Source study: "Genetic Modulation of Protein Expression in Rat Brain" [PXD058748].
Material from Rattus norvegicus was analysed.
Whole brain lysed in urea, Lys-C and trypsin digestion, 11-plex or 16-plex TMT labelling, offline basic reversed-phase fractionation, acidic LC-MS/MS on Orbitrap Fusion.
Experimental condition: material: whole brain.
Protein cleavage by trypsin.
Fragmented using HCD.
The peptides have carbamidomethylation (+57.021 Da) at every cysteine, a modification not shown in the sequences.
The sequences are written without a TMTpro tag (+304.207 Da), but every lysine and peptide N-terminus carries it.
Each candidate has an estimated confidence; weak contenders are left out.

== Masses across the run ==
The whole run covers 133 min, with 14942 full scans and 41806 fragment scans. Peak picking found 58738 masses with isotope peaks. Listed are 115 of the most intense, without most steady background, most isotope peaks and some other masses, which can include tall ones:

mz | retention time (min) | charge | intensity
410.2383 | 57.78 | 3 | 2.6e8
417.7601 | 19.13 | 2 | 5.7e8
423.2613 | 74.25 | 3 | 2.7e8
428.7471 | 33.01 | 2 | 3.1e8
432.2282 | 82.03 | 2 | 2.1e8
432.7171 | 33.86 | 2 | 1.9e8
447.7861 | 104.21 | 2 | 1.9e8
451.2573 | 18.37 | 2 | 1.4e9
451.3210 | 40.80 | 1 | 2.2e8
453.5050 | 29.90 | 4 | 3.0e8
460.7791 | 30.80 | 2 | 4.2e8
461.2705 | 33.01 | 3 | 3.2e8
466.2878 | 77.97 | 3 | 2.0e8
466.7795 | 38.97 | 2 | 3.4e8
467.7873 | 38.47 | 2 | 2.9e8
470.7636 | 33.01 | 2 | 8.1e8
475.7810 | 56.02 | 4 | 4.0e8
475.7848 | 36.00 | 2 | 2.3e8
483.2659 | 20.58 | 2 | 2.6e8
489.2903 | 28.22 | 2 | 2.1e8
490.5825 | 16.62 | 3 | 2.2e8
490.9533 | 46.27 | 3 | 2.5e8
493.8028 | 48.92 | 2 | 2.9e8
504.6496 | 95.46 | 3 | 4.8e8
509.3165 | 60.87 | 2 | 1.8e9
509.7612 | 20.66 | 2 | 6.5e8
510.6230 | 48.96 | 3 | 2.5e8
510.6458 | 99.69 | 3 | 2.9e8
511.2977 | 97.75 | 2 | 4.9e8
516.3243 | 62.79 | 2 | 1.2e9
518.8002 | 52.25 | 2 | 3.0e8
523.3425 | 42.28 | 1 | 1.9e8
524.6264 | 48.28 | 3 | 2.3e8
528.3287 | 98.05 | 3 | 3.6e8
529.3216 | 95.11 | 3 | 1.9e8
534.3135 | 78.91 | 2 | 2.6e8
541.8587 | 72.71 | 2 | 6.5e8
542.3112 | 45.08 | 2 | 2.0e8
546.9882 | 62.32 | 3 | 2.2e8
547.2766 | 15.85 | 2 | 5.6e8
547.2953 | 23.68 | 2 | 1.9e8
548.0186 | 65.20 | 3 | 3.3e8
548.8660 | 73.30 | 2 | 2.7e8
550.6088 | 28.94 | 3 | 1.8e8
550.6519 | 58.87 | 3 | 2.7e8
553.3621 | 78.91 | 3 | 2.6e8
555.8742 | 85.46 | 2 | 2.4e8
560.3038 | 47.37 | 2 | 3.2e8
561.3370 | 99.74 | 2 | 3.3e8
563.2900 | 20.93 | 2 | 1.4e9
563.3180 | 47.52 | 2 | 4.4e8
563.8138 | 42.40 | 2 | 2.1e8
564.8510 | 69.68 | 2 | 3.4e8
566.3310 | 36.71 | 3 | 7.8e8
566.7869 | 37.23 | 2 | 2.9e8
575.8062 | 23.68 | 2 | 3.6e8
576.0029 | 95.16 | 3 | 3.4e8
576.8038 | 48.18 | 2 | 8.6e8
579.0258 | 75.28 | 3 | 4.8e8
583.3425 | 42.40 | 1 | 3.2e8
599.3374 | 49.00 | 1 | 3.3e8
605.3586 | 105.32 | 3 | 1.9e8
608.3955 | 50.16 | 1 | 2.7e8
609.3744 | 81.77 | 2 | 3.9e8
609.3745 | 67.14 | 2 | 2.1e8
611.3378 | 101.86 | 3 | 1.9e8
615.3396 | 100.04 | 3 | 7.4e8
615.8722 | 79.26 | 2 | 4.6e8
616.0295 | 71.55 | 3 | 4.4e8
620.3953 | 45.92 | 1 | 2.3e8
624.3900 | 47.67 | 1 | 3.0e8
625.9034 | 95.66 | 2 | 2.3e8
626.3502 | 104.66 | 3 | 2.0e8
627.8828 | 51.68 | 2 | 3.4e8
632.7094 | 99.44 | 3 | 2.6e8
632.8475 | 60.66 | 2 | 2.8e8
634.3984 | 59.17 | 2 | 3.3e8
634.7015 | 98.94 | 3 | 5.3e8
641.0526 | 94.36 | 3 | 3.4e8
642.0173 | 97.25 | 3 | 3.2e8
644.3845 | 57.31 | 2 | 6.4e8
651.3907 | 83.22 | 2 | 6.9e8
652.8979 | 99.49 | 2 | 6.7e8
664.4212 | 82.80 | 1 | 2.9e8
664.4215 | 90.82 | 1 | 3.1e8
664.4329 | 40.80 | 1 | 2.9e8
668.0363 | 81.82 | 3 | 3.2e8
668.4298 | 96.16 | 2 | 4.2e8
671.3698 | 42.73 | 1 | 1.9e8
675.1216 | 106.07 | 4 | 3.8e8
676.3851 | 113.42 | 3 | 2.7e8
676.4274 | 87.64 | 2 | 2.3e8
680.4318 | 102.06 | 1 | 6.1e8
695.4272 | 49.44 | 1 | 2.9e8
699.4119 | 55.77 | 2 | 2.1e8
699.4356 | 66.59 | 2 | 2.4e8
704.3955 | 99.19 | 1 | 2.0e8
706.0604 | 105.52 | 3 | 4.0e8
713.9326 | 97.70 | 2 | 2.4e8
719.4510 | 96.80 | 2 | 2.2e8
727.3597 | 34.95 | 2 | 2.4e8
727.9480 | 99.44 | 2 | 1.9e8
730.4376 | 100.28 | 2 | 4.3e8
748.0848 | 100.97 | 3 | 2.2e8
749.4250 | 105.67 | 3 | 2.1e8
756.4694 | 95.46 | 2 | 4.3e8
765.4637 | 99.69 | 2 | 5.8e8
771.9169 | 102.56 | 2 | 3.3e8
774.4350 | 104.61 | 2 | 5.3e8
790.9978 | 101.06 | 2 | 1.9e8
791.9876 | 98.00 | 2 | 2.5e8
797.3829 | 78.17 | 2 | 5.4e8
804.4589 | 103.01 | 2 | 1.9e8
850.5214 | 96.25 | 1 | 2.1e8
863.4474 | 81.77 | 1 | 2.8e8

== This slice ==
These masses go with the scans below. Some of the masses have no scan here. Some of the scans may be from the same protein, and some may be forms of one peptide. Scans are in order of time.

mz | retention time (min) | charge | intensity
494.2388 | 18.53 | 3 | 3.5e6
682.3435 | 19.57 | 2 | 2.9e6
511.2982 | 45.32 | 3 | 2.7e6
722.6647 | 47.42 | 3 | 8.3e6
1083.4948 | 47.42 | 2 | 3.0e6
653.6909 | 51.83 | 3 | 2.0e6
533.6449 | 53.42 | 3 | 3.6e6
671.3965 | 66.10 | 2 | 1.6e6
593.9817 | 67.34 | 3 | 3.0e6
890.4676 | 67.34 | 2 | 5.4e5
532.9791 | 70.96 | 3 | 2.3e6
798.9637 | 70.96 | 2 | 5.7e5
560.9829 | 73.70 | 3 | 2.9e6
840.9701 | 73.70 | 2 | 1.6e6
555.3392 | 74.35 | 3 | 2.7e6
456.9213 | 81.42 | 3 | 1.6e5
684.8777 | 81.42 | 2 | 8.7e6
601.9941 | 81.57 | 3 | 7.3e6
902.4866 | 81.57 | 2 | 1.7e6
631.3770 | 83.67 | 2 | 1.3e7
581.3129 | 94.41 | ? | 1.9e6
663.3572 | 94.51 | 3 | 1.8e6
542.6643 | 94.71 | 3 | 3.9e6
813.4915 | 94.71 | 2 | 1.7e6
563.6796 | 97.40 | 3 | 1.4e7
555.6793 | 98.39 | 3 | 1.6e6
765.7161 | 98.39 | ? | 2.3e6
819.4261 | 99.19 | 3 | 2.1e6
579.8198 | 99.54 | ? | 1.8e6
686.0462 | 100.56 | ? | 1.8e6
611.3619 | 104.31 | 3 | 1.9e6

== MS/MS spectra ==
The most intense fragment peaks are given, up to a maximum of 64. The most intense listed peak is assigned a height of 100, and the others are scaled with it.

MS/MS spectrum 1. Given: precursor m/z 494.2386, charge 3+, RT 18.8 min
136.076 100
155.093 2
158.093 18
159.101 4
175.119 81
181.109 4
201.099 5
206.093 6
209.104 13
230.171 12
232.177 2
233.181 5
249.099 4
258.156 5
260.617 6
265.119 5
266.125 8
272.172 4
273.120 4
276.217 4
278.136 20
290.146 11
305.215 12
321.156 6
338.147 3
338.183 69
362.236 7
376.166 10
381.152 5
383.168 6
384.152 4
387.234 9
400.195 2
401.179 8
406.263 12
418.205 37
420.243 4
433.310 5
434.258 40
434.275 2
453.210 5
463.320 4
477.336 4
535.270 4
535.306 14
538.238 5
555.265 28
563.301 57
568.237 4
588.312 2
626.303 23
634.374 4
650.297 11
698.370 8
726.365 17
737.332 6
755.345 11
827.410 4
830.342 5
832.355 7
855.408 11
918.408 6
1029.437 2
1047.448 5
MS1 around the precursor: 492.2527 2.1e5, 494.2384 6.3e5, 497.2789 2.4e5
Candidate sequences:
* EEYEAHQDR | secure, 99%
Source protein: E3 ubiquitin-protein ligase RING1 (Ring1, Q6MGB6)
Fragment annotation: imm(Y) 136.076; y1-NH3 158.093; y1 175.119; int AH-CO 181.109; int AH 209.104; int HQ 266.125; y2-NH3 273.120; y4++ 278.136; y2 290.146; intact tag 305.215; int EAH 338.147; int HQD 381.152; y3-H2O 400.195; y3-NH3 401.179; a1 406.263; y3 418.205; b1 434.258; a2 535.306; y4-NH3 538.238; y4 555.265; b2 563.301; y5 626.303; a3 698.370; b3 726.365; y6-H2O 737.332; y6 755.345; a4 827.410; b4 855.408; y7 918.408; y8-H2O 1029.437; y8 1047.448

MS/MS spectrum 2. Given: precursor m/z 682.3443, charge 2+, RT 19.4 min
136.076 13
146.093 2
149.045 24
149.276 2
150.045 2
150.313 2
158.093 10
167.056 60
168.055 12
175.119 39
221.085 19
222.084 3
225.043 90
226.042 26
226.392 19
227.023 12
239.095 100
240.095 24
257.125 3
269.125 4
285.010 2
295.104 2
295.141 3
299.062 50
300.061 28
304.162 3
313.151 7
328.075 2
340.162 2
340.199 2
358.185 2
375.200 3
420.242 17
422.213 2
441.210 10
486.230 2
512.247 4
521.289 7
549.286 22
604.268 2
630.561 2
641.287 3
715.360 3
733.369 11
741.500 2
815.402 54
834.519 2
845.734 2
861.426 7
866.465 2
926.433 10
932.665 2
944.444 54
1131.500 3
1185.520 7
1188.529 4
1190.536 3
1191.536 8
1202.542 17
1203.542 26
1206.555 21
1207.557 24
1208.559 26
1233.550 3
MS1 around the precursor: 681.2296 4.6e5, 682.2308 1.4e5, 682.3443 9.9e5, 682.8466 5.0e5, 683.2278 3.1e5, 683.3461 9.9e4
Candidate sequences:
* DEPSQQAER | probable, 95%
Source protein: Gem-associated protein 5 (Gemin5, D3ZGD0)
Fragment annotation: y1-NH3 158.093; y1 175.119; int PSQ-H2O 295.141; y2 304.162; int PSQ 313.151; y3 375.200; b1 420.242; int PSQQ 441.210; y4-NH3 486.230; int PSQQA 512.247; a2 521.289; b2 549.286; int PSQQAE 641.287; b4-H2O 715.360; b4 733.369; y7 815.402; b5 861.426; y8-H2O 926.433; y8 944.444

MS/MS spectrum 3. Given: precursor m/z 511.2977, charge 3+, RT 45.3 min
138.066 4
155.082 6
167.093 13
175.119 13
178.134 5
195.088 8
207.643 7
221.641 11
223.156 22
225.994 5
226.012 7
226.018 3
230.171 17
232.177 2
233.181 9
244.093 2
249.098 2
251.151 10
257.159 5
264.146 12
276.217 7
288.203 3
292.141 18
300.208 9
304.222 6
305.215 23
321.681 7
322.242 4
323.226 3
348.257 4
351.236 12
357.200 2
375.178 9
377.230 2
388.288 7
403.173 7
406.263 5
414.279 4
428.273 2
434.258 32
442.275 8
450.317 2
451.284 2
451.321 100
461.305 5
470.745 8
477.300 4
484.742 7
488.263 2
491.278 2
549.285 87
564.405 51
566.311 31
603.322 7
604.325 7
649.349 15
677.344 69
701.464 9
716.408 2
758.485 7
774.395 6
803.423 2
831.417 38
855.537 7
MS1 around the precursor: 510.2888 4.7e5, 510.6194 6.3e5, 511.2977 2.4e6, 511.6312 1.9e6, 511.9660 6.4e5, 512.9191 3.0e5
Candidate sequences:
* EDQPGHIK | secure, 99%
Source protein: Zinc finger protein 592 (Predicted) (Zfp592, A6JCE7)
Fragment annotation: int PG 155.082; int GH-CO 167.093; int GH 195.088; int HI-CO 223.156; int DQ 244.093; int HI 251.151; int PGH 292.141; intact tag 305.215; y3++ 351.236; a1 406.263; y5++ 428.273; b1 434.258; y1 451.321; b6++ 484.742; b2 549.285; y2 564.405; a3 649.349; b3 677.344; y3 701.464; y4 758.485; b4 774.395; a5 803.423; b5 831.417; y5 855.537

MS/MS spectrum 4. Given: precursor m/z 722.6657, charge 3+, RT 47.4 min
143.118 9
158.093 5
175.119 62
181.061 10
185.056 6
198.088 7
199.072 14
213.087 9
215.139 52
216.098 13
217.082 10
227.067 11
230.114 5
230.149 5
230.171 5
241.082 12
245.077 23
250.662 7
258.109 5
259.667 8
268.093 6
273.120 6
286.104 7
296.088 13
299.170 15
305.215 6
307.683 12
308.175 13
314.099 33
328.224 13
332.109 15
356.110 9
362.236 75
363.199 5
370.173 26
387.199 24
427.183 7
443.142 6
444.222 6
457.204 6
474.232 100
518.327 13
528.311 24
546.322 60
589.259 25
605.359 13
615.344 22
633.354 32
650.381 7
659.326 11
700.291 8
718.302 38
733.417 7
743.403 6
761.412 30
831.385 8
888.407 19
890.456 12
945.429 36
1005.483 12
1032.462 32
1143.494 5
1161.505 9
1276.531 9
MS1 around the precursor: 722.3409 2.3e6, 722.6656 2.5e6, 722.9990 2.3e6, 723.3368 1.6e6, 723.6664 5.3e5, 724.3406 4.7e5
Candidate sequences:
* GPSSQEDESGGIEDSPDR | secure, 99%
Source protein: Band 4.1-like protein 1 (Epb41l1, Q9WTP0)
Fragment annotation: y1-NH3 158.093; y1 175.119; int SQ-H2O 198.088; int ES-H2O 199.072; int PD 213.087; int SQ 216.098; int ES 217.082; int ED-H2O 227.067; int QE-CO 230.114; int ED 245.077; int QE 258.109; y2-NH3 273.120; intact tag 305.215; int DES-H2O 314.099; int DES 332.109; b1 362.236; y3-NH3 370.173; y3 387.199; y4-NH3 457.204; y4 474.232; a3 518.327; b3-H2O 528.311; b3 546.322; y5 589.259; a4 605.359; b4-H2O 615.344; b4 633.354; y6-H2O 700.291; y6 718.302; a5 733.417; b5-H2O 743.403; b5 761.412; y7 831.385; y8 888.407; b6 890.456; y9 945.429; b7 1005.483; y10 1032.462; y11-H2O 1143.494; y11 1161.505; y12 1276.531

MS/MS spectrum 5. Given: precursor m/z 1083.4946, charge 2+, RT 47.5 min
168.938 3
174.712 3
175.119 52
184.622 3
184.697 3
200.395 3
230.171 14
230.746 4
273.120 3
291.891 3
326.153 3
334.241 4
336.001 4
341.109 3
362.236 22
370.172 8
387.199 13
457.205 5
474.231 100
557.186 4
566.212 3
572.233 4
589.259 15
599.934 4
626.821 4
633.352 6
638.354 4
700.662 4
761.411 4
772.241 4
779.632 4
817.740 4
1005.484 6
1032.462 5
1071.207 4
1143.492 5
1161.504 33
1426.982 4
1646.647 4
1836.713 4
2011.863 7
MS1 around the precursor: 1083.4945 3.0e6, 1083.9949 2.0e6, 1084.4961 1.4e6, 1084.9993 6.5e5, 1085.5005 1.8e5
Same neutral mass as scan 4, in a different charge state and at about the same time. Recurring here: that scan's b5, b7, y1, y3, y4, y5, y10 and y11.
Candidate sequences:
* GPSSQEDESGGIEDSPDR | secure, 99%
Source protein: Band 4.1-like protein 1 (Epb41l1, Q9WTP0)
Fragment annotation: y1 175.119; y2-NH3 273.120; a1 334.241; b1 362.236; y3-NH3 370.172; y3 387.199; y4-NH3 457.205; y4 474.231; y5-NH3 572.233; y5 589.259; b4 633.352; b5 761.411; b7 1005.484; y10 1032.462; y11-H2O 1143.492; y11 1161.504

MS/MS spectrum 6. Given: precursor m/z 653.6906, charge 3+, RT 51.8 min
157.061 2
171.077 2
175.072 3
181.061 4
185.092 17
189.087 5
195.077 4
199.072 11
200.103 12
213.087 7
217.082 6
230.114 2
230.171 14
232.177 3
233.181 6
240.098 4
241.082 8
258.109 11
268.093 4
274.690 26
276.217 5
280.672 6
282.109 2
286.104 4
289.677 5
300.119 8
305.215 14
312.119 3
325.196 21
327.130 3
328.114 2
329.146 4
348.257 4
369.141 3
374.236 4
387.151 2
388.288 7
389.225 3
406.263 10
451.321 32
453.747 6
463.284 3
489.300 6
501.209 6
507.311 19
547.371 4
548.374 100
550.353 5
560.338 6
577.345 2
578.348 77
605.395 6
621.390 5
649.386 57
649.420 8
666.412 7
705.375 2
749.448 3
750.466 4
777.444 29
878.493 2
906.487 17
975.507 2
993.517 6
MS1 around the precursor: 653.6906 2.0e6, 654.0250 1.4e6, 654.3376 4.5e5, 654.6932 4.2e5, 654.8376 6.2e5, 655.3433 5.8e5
Candidate sequences:
* TTAAQESSETTPK | secure, 99%
Source protein: Gamma-aminobutyric acid receptor subunit alpha-4 (Gabra4, P28471)
Fragment annotation: int SS-H2O 157.061; int SS 175.072; int ES-CO 189.087; int ES-H2O 199.072; int AQ 200.103; int ES 217.082; int QE-CO 230.114; int QE-H2O 240.098; int QE 258.109; y2++ 274.690; intact tag 305.215; int AQE 329.146; b1 406.263; y1 451.321; b2-H2O 489.300; b2 507.311; y2 548.374; a3 550.353; b3-H2O 560.338; b3 578.348; a4 621.390; b4 649.386; y3 649.420; a5 749.448; y4 750.466; b5 777.444; a6 878.493; b6 906.487; b7-H2O 975.507; b7 993.517

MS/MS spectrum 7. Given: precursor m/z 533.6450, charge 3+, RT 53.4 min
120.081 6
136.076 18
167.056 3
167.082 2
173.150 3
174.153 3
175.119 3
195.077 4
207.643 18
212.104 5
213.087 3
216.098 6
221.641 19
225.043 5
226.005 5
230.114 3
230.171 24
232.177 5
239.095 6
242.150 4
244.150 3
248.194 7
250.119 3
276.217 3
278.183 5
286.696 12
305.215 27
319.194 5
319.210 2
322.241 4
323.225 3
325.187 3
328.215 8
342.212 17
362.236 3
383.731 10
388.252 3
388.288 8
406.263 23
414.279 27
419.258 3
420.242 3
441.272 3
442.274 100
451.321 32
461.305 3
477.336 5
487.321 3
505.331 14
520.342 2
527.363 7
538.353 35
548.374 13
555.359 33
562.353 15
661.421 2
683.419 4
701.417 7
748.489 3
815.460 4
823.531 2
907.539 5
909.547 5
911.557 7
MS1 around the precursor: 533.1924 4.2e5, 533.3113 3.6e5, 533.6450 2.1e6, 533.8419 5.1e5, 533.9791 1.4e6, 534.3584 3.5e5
Candidate sequences:
* HLQTNYSK | secure, 99%
Source protein: N-terminal EF-hand calcium-binding protein 1 (Necab1, Q9ESB5)
Fragment annotation: imm(Y) 136.076; int QT-H2O 212.104; int TN 216.098; b1++ 221.641; int QT 230.114; int LQ 242.150; b2++ 278.183; intact tag 305.215; b3++ 342.212; b4-H2O++ 383.731; a1 414.279; b1 442.274; y1 451.321; y2-H2O 520.342; a2 527.363; y2 538.353; b2 555.359; b3 683.419; y3 701.417; y4 815.460

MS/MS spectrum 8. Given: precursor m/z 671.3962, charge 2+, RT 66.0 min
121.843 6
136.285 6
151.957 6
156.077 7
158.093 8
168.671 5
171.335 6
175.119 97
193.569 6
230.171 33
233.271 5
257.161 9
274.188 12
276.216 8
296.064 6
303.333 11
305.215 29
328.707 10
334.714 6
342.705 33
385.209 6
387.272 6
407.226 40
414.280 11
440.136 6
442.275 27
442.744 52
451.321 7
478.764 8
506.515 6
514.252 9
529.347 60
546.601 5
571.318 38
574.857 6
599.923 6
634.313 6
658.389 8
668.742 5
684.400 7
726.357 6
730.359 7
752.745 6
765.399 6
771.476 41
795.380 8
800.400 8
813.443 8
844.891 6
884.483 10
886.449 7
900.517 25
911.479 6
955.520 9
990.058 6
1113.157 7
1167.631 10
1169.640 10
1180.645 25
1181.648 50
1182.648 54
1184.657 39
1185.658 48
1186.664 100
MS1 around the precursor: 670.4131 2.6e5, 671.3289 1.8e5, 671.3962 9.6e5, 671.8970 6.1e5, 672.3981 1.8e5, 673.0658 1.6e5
Candidate sequences:
* HEIEAAIVR | secure, 99%
Source protein: Cullin-3 (Cul3, B5DF89)
Fragment annotation: y1-NH3 158.093; y1 175.119; y2-NH3 257.161; y2 274.188; intact tag 305.215; int IEAA 385.209; y3 387.272; b4++ 407.226; a1 414.280; b1 442.275; b5++ 442.744; y5 529.347; b2 571.318; y6 658.389; b3 684.400; y7 771.476; b4 813.443; b5 884.483; y8 900.517; b6 955.520

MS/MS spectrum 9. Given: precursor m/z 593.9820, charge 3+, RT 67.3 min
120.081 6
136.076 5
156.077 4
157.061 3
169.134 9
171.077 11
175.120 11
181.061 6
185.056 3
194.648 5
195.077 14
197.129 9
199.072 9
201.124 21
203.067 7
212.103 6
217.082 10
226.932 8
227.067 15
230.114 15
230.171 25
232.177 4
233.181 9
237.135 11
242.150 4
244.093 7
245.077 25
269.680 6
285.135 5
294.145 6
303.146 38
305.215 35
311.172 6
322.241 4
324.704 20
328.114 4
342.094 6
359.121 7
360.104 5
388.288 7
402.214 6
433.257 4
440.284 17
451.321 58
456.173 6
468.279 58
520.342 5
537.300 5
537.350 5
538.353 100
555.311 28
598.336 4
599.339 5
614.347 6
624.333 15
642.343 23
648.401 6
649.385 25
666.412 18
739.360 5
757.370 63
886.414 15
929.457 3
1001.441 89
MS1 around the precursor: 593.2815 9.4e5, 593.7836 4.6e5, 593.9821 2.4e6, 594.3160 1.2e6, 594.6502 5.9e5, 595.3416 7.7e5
Candidate sequences:
* YSSDEDLQSK | secure, 99%
Source protein: Allograft inflammatory factor 1 (Aif1, P55009)
Fragment annotation: imm(Y) 136.076; int SD-H2O 185.056; int SD 203.067; int DE-CO 217.082; int DE-H2O 227.067; int LQ 242.150; int DE 245.077; y2++ 269.680; intact tag 305.215; y3-H2O++ 324.704; int DED-H2O 342.094; int DED 360.104; a1 440.284; y1 451.321; b1 468.279; y2-H2O 520.342; b2-H2O 537.300; y2 538.353; b2 555.311; a3 614.347; b3-H2O 624.333; b3 642.343; y3-H2O 648.401; y3-NH3 649.385; y3 666.412; b4-H2O 739.360; b4 757.370; b5 886.414; b6 1001.441

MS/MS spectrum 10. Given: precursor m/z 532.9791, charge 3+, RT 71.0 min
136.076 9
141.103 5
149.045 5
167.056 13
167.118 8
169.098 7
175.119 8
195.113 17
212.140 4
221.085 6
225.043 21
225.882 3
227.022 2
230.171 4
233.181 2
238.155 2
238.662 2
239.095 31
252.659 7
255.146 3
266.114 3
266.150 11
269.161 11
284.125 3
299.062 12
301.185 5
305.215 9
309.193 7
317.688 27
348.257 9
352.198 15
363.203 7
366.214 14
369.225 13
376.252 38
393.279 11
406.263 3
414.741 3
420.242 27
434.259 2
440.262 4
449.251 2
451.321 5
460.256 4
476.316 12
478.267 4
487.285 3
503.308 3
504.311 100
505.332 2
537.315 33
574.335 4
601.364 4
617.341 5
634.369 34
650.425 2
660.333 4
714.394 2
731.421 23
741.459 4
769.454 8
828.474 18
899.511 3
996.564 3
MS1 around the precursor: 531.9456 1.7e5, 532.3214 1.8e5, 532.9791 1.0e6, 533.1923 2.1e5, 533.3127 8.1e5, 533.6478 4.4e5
Candidate sequences:
* AQPPAPPPPAPPR | secure, 99%
Source protein: Family with sequence similarity 171, member A2 (Fam171a2, D3ZT47)
Fragment annotation: int PA-CO 141.103; int PP-CO 167.118; int PA 169.098; y1 175.119; int PP 195.113; y2-NH3 255.146; int PPA 266.150; y5++ 269.161; intact tag 305.215; y6++ 317.688; a1 348.257; y3-NH3 352.198; int PPAP 363.203; y7++ 366.214; y3 369.225; b1 376.252; y8++ 414.741; y4 440.262; int PPAPP 460.256; a2 476.316; b2-NH3 487.285; b2 504.311; y5 537.315; b3 601.364; y6-NH3 617.341; y6 634.369; y7-NH3 714.394; y7 731.421; a5 741.459; b5 769.454; y8 828.474; y9 899.511; y10 996.564

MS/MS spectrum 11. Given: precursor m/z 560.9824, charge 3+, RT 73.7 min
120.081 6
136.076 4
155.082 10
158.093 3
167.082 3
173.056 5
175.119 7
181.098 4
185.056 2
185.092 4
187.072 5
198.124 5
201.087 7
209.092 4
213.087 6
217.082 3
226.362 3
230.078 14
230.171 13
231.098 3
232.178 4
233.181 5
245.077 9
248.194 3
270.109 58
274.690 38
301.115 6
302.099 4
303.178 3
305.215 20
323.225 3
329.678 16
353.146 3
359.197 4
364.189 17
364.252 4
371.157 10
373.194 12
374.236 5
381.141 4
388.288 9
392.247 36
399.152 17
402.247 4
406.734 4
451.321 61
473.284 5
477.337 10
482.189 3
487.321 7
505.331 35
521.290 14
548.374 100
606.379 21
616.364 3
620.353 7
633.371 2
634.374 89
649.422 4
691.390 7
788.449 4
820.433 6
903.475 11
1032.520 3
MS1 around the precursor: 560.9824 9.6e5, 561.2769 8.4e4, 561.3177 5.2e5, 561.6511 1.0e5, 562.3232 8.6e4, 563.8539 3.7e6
Candidate sequences:
* SLEPGDETPK | secure, 99%
Source protein: Protein PRRC2A (Prrc2a, Q6MG48)
Fragment annotation: int PG 155.082; int GD 173.056; int ET-H2O 213.087; int DE-CO 217.082; int ET 231.098; int DE 245.077; int PGD 270.109; y2++ 274.690; int GDE 302.099; intact tag 305.215; a1 364.252; b1 392.247; int EPGD 399.152; y1 451.321; a2 477.337; b2-H2O 487.321; b2 505.331; y2 548.374; a3 606.379; b3-H2O 616.364; b3 634.374; y3 649.422; b5 788.449; b6 903.475; b7 1032.520

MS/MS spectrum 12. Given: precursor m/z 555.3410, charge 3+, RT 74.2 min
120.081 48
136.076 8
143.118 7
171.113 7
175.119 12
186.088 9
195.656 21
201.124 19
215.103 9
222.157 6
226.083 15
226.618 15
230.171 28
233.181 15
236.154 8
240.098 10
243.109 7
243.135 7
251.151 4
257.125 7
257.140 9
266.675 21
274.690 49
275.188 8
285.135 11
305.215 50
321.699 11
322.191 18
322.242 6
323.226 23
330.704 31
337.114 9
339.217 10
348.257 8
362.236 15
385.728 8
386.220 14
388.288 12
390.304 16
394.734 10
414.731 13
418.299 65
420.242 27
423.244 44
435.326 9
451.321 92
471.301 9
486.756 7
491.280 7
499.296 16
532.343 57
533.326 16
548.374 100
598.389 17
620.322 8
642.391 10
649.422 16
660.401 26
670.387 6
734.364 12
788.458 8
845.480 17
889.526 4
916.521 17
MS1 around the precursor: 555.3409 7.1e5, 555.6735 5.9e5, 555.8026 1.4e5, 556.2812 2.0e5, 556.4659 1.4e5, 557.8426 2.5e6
Candidate sequences:
* LNQQGAVTPK | secure, 99%
Source protein: SEC14-like protein 2 (Sec14l2, Q99MS0)
Fragment annotation: int QGA 257.125; y2++ 274.690; intact tag 305.215; a1 390.304; b1 418.299; y1 451.321; b2 532.343; y2 548.374; b3-H2O 642.391; y3 649.422; b3 660.401; b4 788.458; b5 845.480; b6 916.521

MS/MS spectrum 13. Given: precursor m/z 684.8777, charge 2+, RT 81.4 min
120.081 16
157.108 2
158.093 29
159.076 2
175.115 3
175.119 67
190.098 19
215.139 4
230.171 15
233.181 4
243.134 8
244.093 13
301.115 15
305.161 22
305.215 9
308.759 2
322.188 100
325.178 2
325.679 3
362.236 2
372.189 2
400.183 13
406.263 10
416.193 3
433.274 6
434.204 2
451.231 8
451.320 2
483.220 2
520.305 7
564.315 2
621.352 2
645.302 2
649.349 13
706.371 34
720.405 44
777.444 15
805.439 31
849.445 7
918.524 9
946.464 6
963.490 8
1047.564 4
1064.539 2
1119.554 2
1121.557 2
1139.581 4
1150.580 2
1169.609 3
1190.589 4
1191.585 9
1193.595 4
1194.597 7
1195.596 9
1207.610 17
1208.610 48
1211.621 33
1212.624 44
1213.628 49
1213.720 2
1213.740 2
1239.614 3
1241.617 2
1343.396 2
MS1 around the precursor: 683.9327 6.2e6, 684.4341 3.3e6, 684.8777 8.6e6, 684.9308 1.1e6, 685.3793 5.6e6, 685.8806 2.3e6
Candidate sequences:
* TNEGVIEFR | secure, 99%
Source protein: Serine/arginine-rich splicing factor 6 (Srsf6, G3V6S8)
Fragment annotation: imm(F) 120.081; y1-H2O 157.108; y1-NH3 158.093; y1 175.119; int IE-CO 215.139; int IE 243.134; int NE 244.093; int NEG 301.115; y2-NH3 305.161; intact tag 305.215; y2 322.188; int NEGV 400.183; b1 406.263; y3-NH3 434.204; y3 451.231; b2 520.305; y4 564.315; a3 621.352; b3 649.349; b4 706.371; y6 720.405; a5 777.444; b5 805.439; y7 849.445; b6 918.524; y8-NH3 946.464; y8 963.490; b7 1047.564

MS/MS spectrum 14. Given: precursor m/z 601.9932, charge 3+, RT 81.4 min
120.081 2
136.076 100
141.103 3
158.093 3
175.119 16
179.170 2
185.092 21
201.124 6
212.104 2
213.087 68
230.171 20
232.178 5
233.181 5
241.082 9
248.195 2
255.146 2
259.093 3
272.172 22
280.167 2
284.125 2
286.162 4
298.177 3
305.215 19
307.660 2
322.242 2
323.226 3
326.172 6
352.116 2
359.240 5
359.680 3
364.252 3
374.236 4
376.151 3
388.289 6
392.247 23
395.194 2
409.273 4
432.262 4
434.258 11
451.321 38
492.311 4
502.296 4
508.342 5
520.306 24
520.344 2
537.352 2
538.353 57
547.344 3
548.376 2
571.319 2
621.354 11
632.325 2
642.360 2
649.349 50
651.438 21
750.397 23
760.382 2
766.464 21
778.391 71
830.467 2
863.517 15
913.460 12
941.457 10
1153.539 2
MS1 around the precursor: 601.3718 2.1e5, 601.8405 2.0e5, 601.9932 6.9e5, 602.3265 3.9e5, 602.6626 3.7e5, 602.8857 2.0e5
Candidate sequences:
* SQEEYPDLSK | secure, 99%
Source protein: Creatine kinase M-type (Ckm, A6J8N1)
Fragment annotation: imm(Y) 136.076; int PD-CO 185.092; int LS 201.124; int PD 213.087; int EE-H2O 241.082; int EE 259.093; intact tag 305.215; int PDL 326.172; a1 364.252; int YPD 376.151; b1 392.247; y5++ 432.262; y1 451.321; a2 492.311; b2-H2O 502.296; b2 520.306; y2-H2O 520.344; y2 538.353; a3 621.354; b3-NH3 632.325; b3 649.349; y3 651.438; a4 750.397; b4-H2O 760.382; y4 766.464; b4 778.391; y5 863.517; a5 913.460; b5 941.457; b7 1153.539

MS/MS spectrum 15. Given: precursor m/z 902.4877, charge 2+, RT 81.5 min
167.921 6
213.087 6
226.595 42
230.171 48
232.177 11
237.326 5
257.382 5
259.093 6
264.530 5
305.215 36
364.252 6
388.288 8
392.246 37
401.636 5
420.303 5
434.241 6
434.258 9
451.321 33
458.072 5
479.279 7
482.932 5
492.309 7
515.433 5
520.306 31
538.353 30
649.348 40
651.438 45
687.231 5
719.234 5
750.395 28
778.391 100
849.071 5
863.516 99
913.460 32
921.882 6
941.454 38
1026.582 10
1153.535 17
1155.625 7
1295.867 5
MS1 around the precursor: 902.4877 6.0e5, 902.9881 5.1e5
The same neutral mass as scan 14, in a different charge state and at about the same time. Shared peaks include that scan's b3, b4, b5, b7, y1, y2, y3 and y5.
Candidate sequences:
* SQEEYPDLSK | secure, 99%
Source protein: Creatine kinase M-type (Ckm, A6J8N1)
Fragment annotation: int PD 213.087; int EE 259.093; intact tag 305.215; a1 364.252; b1 392.246; y1 451.321; a2 492.309; b2 520.306; y2 538.353; b3 649.348; y3 651.438; a4 750.395; b4 778.391; y5 863.516; a5 913.460; b5 941.454; y6 1026.582; b7 1153.535; y7 1155.625

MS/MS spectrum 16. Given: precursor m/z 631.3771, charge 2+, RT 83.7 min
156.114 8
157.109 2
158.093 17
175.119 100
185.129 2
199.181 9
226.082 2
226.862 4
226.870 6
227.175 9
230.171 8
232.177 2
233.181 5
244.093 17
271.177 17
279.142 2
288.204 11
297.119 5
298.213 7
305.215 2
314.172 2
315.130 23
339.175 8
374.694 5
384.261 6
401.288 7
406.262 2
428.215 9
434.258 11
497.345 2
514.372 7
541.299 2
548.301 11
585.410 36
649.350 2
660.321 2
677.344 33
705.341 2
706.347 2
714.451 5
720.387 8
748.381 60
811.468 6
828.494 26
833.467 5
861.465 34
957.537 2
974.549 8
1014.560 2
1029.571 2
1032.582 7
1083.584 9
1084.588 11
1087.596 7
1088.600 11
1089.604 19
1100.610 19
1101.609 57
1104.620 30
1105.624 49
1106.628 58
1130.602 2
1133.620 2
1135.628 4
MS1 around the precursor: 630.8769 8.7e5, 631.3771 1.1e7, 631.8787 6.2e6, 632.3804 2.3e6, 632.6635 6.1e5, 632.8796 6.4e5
Candidate sequences:
* ENEALLLR | secure, 99%
Source protein: FERM domain containing kindlin 2 (Fermt2, A0A8I6G699)
Fragment annotation: y1-H2O 157.109; y1-NH3 158.093; y1 175.119; int AL 185.129; int LL-CO 199.181; int NE-H2O 226.082; int LL 227.175; int NE 244.093; y2-NH3 271.177; y2 288.204; int NEA-H2O 297.119; int ALL 298.213; intact tag 305.215; int EAL 314.172; int NEA 315.130; y3-NH3 384.261; y3 401.288; a1 406.262; int NEAL 428.215; b1 434.258; y4-NH3 497.345; y4 514.372; b2 548.301; y5 585.410; a3 649.350; b3-NH3 660.321; b3 677.344; y6 714.451; a4 720.387; b4 748.381; y7-NH3 811.468; y7 828.494; a5 833.467; b5 861.465; b6 974.549

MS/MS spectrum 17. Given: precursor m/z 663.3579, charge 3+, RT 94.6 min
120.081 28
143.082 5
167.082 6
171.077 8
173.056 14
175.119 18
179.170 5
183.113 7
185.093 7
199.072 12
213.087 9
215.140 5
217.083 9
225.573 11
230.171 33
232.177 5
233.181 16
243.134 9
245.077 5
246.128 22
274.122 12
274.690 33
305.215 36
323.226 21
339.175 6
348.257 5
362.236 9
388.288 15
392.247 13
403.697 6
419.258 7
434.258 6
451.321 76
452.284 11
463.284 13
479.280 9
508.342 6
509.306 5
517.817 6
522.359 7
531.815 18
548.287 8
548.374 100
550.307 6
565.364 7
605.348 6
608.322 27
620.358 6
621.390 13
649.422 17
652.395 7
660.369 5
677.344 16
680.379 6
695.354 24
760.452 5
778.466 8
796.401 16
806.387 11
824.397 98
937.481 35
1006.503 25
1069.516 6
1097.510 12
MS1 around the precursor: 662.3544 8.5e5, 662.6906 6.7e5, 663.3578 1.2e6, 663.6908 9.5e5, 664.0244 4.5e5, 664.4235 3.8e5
Candidate sequences:
* SSESELCIETPK | secure, 99%
Source protein: E3 ubiquitin-protein ligase HUWE1 (Huwe1, P51593)
Fragment annotation: int SE-H2O 199.072; int EL-CO 215.140; int SE 217.083; int EL 243.134; int LC-CO 246.128; int LC 274.122; y2++ 274.690; intact tag 305.215; b1 392.247; y1 451.321; b2 479.280; y2 548.374; b3 608.322; y3 649.422; b4-H2O 677.344; b4 695.354; y4-H2O 760.452; y4 778.466; a5 796.401; b5-H2O 806.387; b5 824.397; b6 937.481; a7 1069.516; b7 1097.510

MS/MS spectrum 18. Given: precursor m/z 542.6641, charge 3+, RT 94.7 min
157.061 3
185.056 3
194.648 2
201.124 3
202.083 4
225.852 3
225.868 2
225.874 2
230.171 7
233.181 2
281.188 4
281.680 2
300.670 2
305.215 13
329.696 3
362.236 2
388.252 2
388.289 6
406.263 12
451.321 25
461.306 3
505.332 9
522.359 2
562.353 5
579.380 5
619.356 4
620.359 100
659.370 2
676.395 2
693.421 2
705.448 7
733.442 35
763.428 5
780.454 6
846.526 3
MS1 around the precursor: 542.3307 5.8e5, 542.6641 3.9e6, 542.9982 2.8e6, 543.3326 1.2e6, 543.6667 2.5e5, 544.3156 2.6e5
Candidate sequences:
* TVDLISNQK | secure, 99%
Source protein: Spectrin, beta, non-erythrocytic 4 (Sptbn4, A0A0G2K677)
Fragment annotation: int IS 201.124; int SN 202.083; y2-NH3++ 281.680; intact tag 305.215; b1 406.263; y1 451.321; b2 505.332; y2-NH3 562.353; y2 579.380; b3 620.359; y3-NH3 676.395; y3 693.421; a4 705.448; b4 733.442; y4-NH3 763.428; y4 780.454; b5 846.526

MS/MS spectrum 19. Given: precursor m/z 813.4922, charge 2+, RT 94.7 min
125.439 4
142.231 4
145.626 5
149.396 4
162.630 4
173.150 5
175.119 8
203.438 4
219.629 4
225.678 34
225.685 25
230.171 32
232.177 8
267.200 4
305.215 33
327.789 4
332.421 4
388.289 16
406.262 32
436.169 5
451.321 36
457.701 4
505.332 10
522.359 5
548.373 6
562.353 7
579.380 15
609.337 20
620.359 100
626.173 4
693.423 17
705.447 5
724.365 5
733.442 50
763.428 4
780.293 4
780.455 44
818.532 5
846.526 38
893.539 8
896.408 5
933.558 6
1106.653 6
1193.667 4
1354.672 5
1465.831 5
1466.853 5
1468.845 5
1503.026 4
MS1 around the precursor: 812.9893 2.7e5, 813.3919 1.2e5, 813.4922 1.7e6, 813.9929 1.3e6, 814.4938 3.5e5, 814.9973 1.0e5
The same neutral mass as scan 18, in a different charge state and at about the same time. Shared peaks include that scan's b2, b3, b4, b5, y1, y2, y3 and y4.
Candidate sequences:
* TVDLISNQK | secure, 99%
Source protein: Spectrin, beta, non-erythrocytic 4 (Sptbn4, A0A0G2K677)
Fragment annotation: intact tag 305.215; b1 406.262; y1 451.321; b2 505.332; y2-NH3 562.353; y2 579.380; b3 620.359; y3 693.423; a4 705.447; b4 733.442; y4-NH3 763.428; y4 780.455; a5 818.532; b5 846.526; y5 893.539; b6 933.558

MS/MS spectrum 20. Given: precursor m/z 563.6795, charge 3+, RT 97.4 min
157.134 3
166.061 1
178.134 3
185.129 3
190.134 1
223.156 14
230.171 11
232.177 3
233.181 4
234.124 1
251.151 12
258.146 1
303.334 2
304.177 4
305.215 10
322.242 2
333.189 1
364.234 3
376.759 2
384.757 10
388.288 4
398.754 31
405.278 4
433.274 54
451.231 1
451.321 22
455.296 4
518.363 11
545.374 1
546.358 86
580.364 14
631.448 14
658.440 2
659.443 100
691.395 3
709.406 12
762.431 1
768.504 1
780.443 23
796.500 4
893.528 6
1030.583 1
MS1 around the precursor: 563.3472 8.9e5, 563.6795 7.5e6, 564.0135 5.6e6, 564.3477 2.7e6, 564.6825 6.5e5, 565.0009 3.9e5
Candidate sequences:
* QLLHLAEEK | secure, 99%
Source protein: Vigilin (Hdlbp, Q9Z1A6)
Fragment annotation: int LA-CO 157.134; int LA 185.129; int LH-CO 223.156; int LH 251.151; intact tag 305.215; int LLH 364.234; b4++ 398.754; a1 405.278; b1 433.274; int HLAE 451.231; y1 451.321; b5++ 455.296; a2 518.363; b2 546.358; y2 580.364; a3 631.448; b3 659.443; y3-H2O 691.395; y3 709.406; y4-H2O 762.431; a4 768.504; y4 780.443; b4 796.500; y5 893.528; y6 1030.583

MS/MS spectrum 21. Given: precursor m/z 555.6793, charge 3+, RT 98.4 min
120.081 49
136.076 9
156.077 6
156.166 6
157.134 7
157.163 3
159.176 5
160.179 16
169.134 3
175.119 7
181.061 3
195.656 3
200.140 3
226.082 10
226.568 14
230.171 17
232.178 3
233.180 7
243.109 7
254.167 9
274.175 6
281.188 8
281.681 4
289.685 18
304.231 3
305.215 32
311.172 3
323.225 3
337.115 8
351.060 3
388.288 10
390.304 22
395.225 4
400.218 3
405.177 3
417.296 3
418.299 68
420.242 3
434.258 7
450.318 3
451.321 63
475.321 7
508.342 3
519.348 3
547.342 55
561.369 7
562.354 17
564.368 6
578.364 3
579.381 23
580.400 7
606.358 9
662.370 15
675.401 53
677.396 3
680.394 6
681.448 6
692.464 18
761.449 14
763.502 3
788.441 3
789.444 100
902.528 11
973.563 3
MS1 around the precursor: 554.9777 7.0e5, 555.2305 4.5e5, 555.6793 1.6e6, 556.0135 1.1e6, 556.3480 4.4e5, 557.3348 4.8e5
Candidate sequences:
* LEQNLALQK | secure, 99%
Source protein: Spectrin, beta, non-erythrocytic 4 (Sptbn4, A0A0G2K677)
Fragment annotation: int QN 243.109; y2-NH3++ 281.681; intact tag 305.215; a1 390.304; b1 418.299; y1 451.321; a2 519.348; b2 547.342; y2-H2O 561.369; y2-NH3 562.354; y2 579.381; b3 675.401; y3 692.464; a4 761.449; y4 763.502; b4 789.444; b5 902.528; b6 973.563

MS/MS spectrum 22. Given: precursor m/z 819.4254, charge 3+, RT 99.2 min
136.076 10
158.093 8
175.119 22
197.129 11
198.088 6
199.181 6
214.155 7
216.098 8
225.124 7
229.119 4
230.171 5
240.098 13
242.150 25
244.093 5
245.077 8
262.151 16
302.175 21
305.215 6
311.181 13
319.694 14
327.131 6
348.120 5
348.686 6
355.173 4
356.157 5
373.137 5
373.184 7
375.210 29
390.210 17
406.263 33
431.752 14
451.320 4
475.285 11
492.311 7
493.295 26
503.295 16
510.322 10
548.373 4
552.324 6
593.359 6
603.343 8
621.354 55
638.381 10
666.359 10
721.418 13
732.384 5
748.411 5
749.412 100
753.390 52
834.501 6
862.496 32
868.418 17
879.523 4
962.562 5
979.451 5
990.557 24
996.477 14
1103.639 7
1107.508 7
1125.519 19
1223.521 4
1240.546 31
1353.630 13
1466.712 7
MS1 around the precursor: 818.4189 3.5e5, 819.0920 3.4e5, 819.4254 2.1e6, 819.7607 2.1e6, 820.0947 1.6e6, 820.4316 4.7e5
Candidate sequences:
* TSQQLQLIDEQDSYIQSR | secure, 99%
Source protein: Syntaxin-5 (Stx5, Q08851)
Fragment annotation: imm(Y) 136.076; y1-NH3 158.093; y1 175.119; int SQ-H2O 198.088; int QL-CO 214.155; int SQ 216.098; int ID 229.119; int QL 242.150; int QD 244.093; int DE 245.077; y2 262.151; intact tag 305.215; int DEQ 373.137; y3-NH3 373.184; y3 390.210; b1 406.263; b2-H2O 475.285; b2 493.295; y4 503.295; a3 593.359; b3-H2O 603.343; b3 621.354; y5 666.359; a4 721.418; b4-NH3 732.384; b4 749.412; y6 753.390; a5 834.501; b5 862.496; y7 868.418; a6 962.562; y8-NH3 979.451; b6 990.557; y8 996.477; b7 1103.639; y9-H2O 1107.508; y9 1125.519; y10-NH3 1223.521; y10 1240.546; y11 1353.630; y12 1466.712

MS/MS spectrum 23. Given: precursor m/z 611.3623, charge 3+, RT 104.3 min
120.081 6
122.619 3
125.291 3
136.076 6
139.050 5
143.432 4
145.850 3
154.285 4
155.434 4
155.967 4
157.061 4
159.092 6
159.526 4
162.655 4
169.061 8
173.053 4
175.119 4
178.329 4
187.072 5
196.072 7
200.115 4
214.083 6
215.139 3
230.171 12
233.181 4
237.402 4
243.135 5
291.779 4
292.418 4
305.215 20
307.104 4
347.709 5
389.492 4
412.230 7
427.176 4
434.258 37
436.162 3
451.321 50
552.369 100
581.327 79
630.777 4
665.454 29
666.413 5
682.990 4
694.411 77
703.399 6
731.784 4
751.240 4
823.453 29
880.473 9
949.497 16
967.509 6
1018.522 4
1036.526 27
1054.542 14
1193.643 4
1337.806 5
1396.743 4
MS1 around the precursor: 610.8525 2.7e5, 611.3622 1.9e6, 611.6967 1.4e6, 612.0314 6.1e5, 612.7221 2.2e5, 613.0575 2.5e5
Candidate sequences:
* EFLEGSSLITK | secure, 99%
Source protein: SLIT-ROBO Rho GTPase-activating protein 1 (Srgap1, F1M287)
Fragment annotation: imm(F) 120.081; int EG-H2O 169.061; int EG 187.072; int IT 215.139; int LE 243.135; intact tag 305.215; b1 434.258; y1 451.321; y2 552.369; b2 581.327; y3 665.454; a3 666.413; b3 694.411; b4 823.453; b5 880.473; b6-H2O 949.497; b6 967.509; b7-H2O 1036.526; b7 1054.542

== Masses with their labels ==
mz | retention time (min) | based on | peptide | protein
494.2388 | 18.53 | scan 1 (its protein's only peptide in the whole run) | EEYEAHQDR | Ring1 (rests on one peptide)
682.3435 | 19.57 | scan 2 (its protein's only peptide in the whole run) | DEPSQQAER | Gemin5 (rests on one peptide)
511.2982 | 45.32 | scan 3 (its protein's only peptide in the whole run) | EDQPGHIK | Zfp592 (rests on one peptide)
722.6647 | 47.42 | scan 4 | GPSSQEDESGGIEDSPDR | Epb41l1
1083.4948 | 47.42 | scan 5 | GPSSQEDESGGIEDSPDR | Epb41l1
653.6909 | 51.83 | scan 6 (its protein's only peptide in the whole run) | TTAAQESSETTPK | Gabra4 (rests on one peptide)
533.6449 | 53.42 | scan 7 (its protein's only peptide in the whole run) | HLQTNYSK | Necab1 (rests on one peptide)
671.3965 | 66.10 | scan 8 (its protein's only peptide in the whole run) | HEIEAAIVR | Cul3 (rests on one peptide)
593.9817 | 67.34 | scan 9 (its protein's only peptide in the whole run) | YSSDEDLQSK | Aif1 (rests on one peptide)
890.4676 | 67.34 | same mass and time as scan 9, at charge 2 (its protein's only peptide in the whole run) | YSSDEDLQSK | Aif1 (rests on one peptide)
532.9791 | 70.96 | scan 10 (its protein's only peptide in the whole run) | AQPPAPPPPAPPR | Fam171a2 (rests on one peptide)
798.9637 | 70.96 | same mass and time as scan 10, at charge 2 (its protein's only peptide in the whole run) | AQPPAPPPPAPPR | Fam171a2 (rests on one peptide)
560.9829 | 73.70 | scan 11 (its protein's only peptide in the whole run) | SLEPGDETPK | Prrc2a (rests on one peptide)
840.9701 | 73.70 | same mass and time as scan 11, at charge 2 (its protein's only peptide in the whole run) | SLEPGDETPK | Prrc2a (rests on one peptide)
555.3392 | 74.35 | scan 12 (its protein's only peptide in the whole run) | LNQQGAVTPK | Sec14l2 (rests on one peptide)
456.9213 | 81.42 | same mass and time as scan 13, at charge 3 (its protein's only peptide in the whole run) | TNEGVIEFR | Srsf6 (rests on one peptide)
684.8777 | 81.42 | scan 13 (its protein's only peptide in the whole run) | TNEGVIEFR | Srsf6 (rests on one peptide)
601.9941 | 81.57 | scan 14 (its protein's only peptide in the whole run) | SQEEYPDLSK | Ckm (rests on one peptide)
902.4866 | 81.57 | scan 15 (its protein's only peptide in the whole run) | SQEEYPDLSK | Ckm (rests on one peptide)
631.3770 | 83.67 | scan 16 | ENEALLLR | Fermt2
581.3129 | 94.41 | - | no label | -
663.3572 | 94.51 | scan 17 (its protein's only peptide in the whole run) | SSESELCIETPK | Huwe1 (rests on one peptide)
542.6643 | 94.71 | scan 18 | TVDLISNQK | Sptbn4
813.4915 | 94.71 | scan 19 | TVDLISNQK | Sptbn4
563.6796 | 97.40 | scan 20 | QLLHLAEEK | Hdlbp
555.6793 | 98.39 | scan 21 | LEQNLALQK | Sptbn4
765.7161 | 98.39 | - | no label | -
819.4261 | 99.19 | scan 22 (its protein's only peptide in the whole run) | TSQQLQLIDEQDSYIQSR | Stx5 (rests on one peptide)
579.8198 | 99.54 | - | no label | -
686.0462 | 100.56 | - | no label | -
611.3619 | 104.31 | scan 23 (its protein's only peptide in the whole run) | EFLEGSSLITK | Srgap1 (rests on one peptide)

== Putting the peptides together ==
- Scans 18, 19 and 21: 2 peptides of Spectrin, beta, non-erythrocytic 4 (Sptbn4, A0A0G2K677). These scans cover residues 377-385 and 580-588 of its 2609 residues.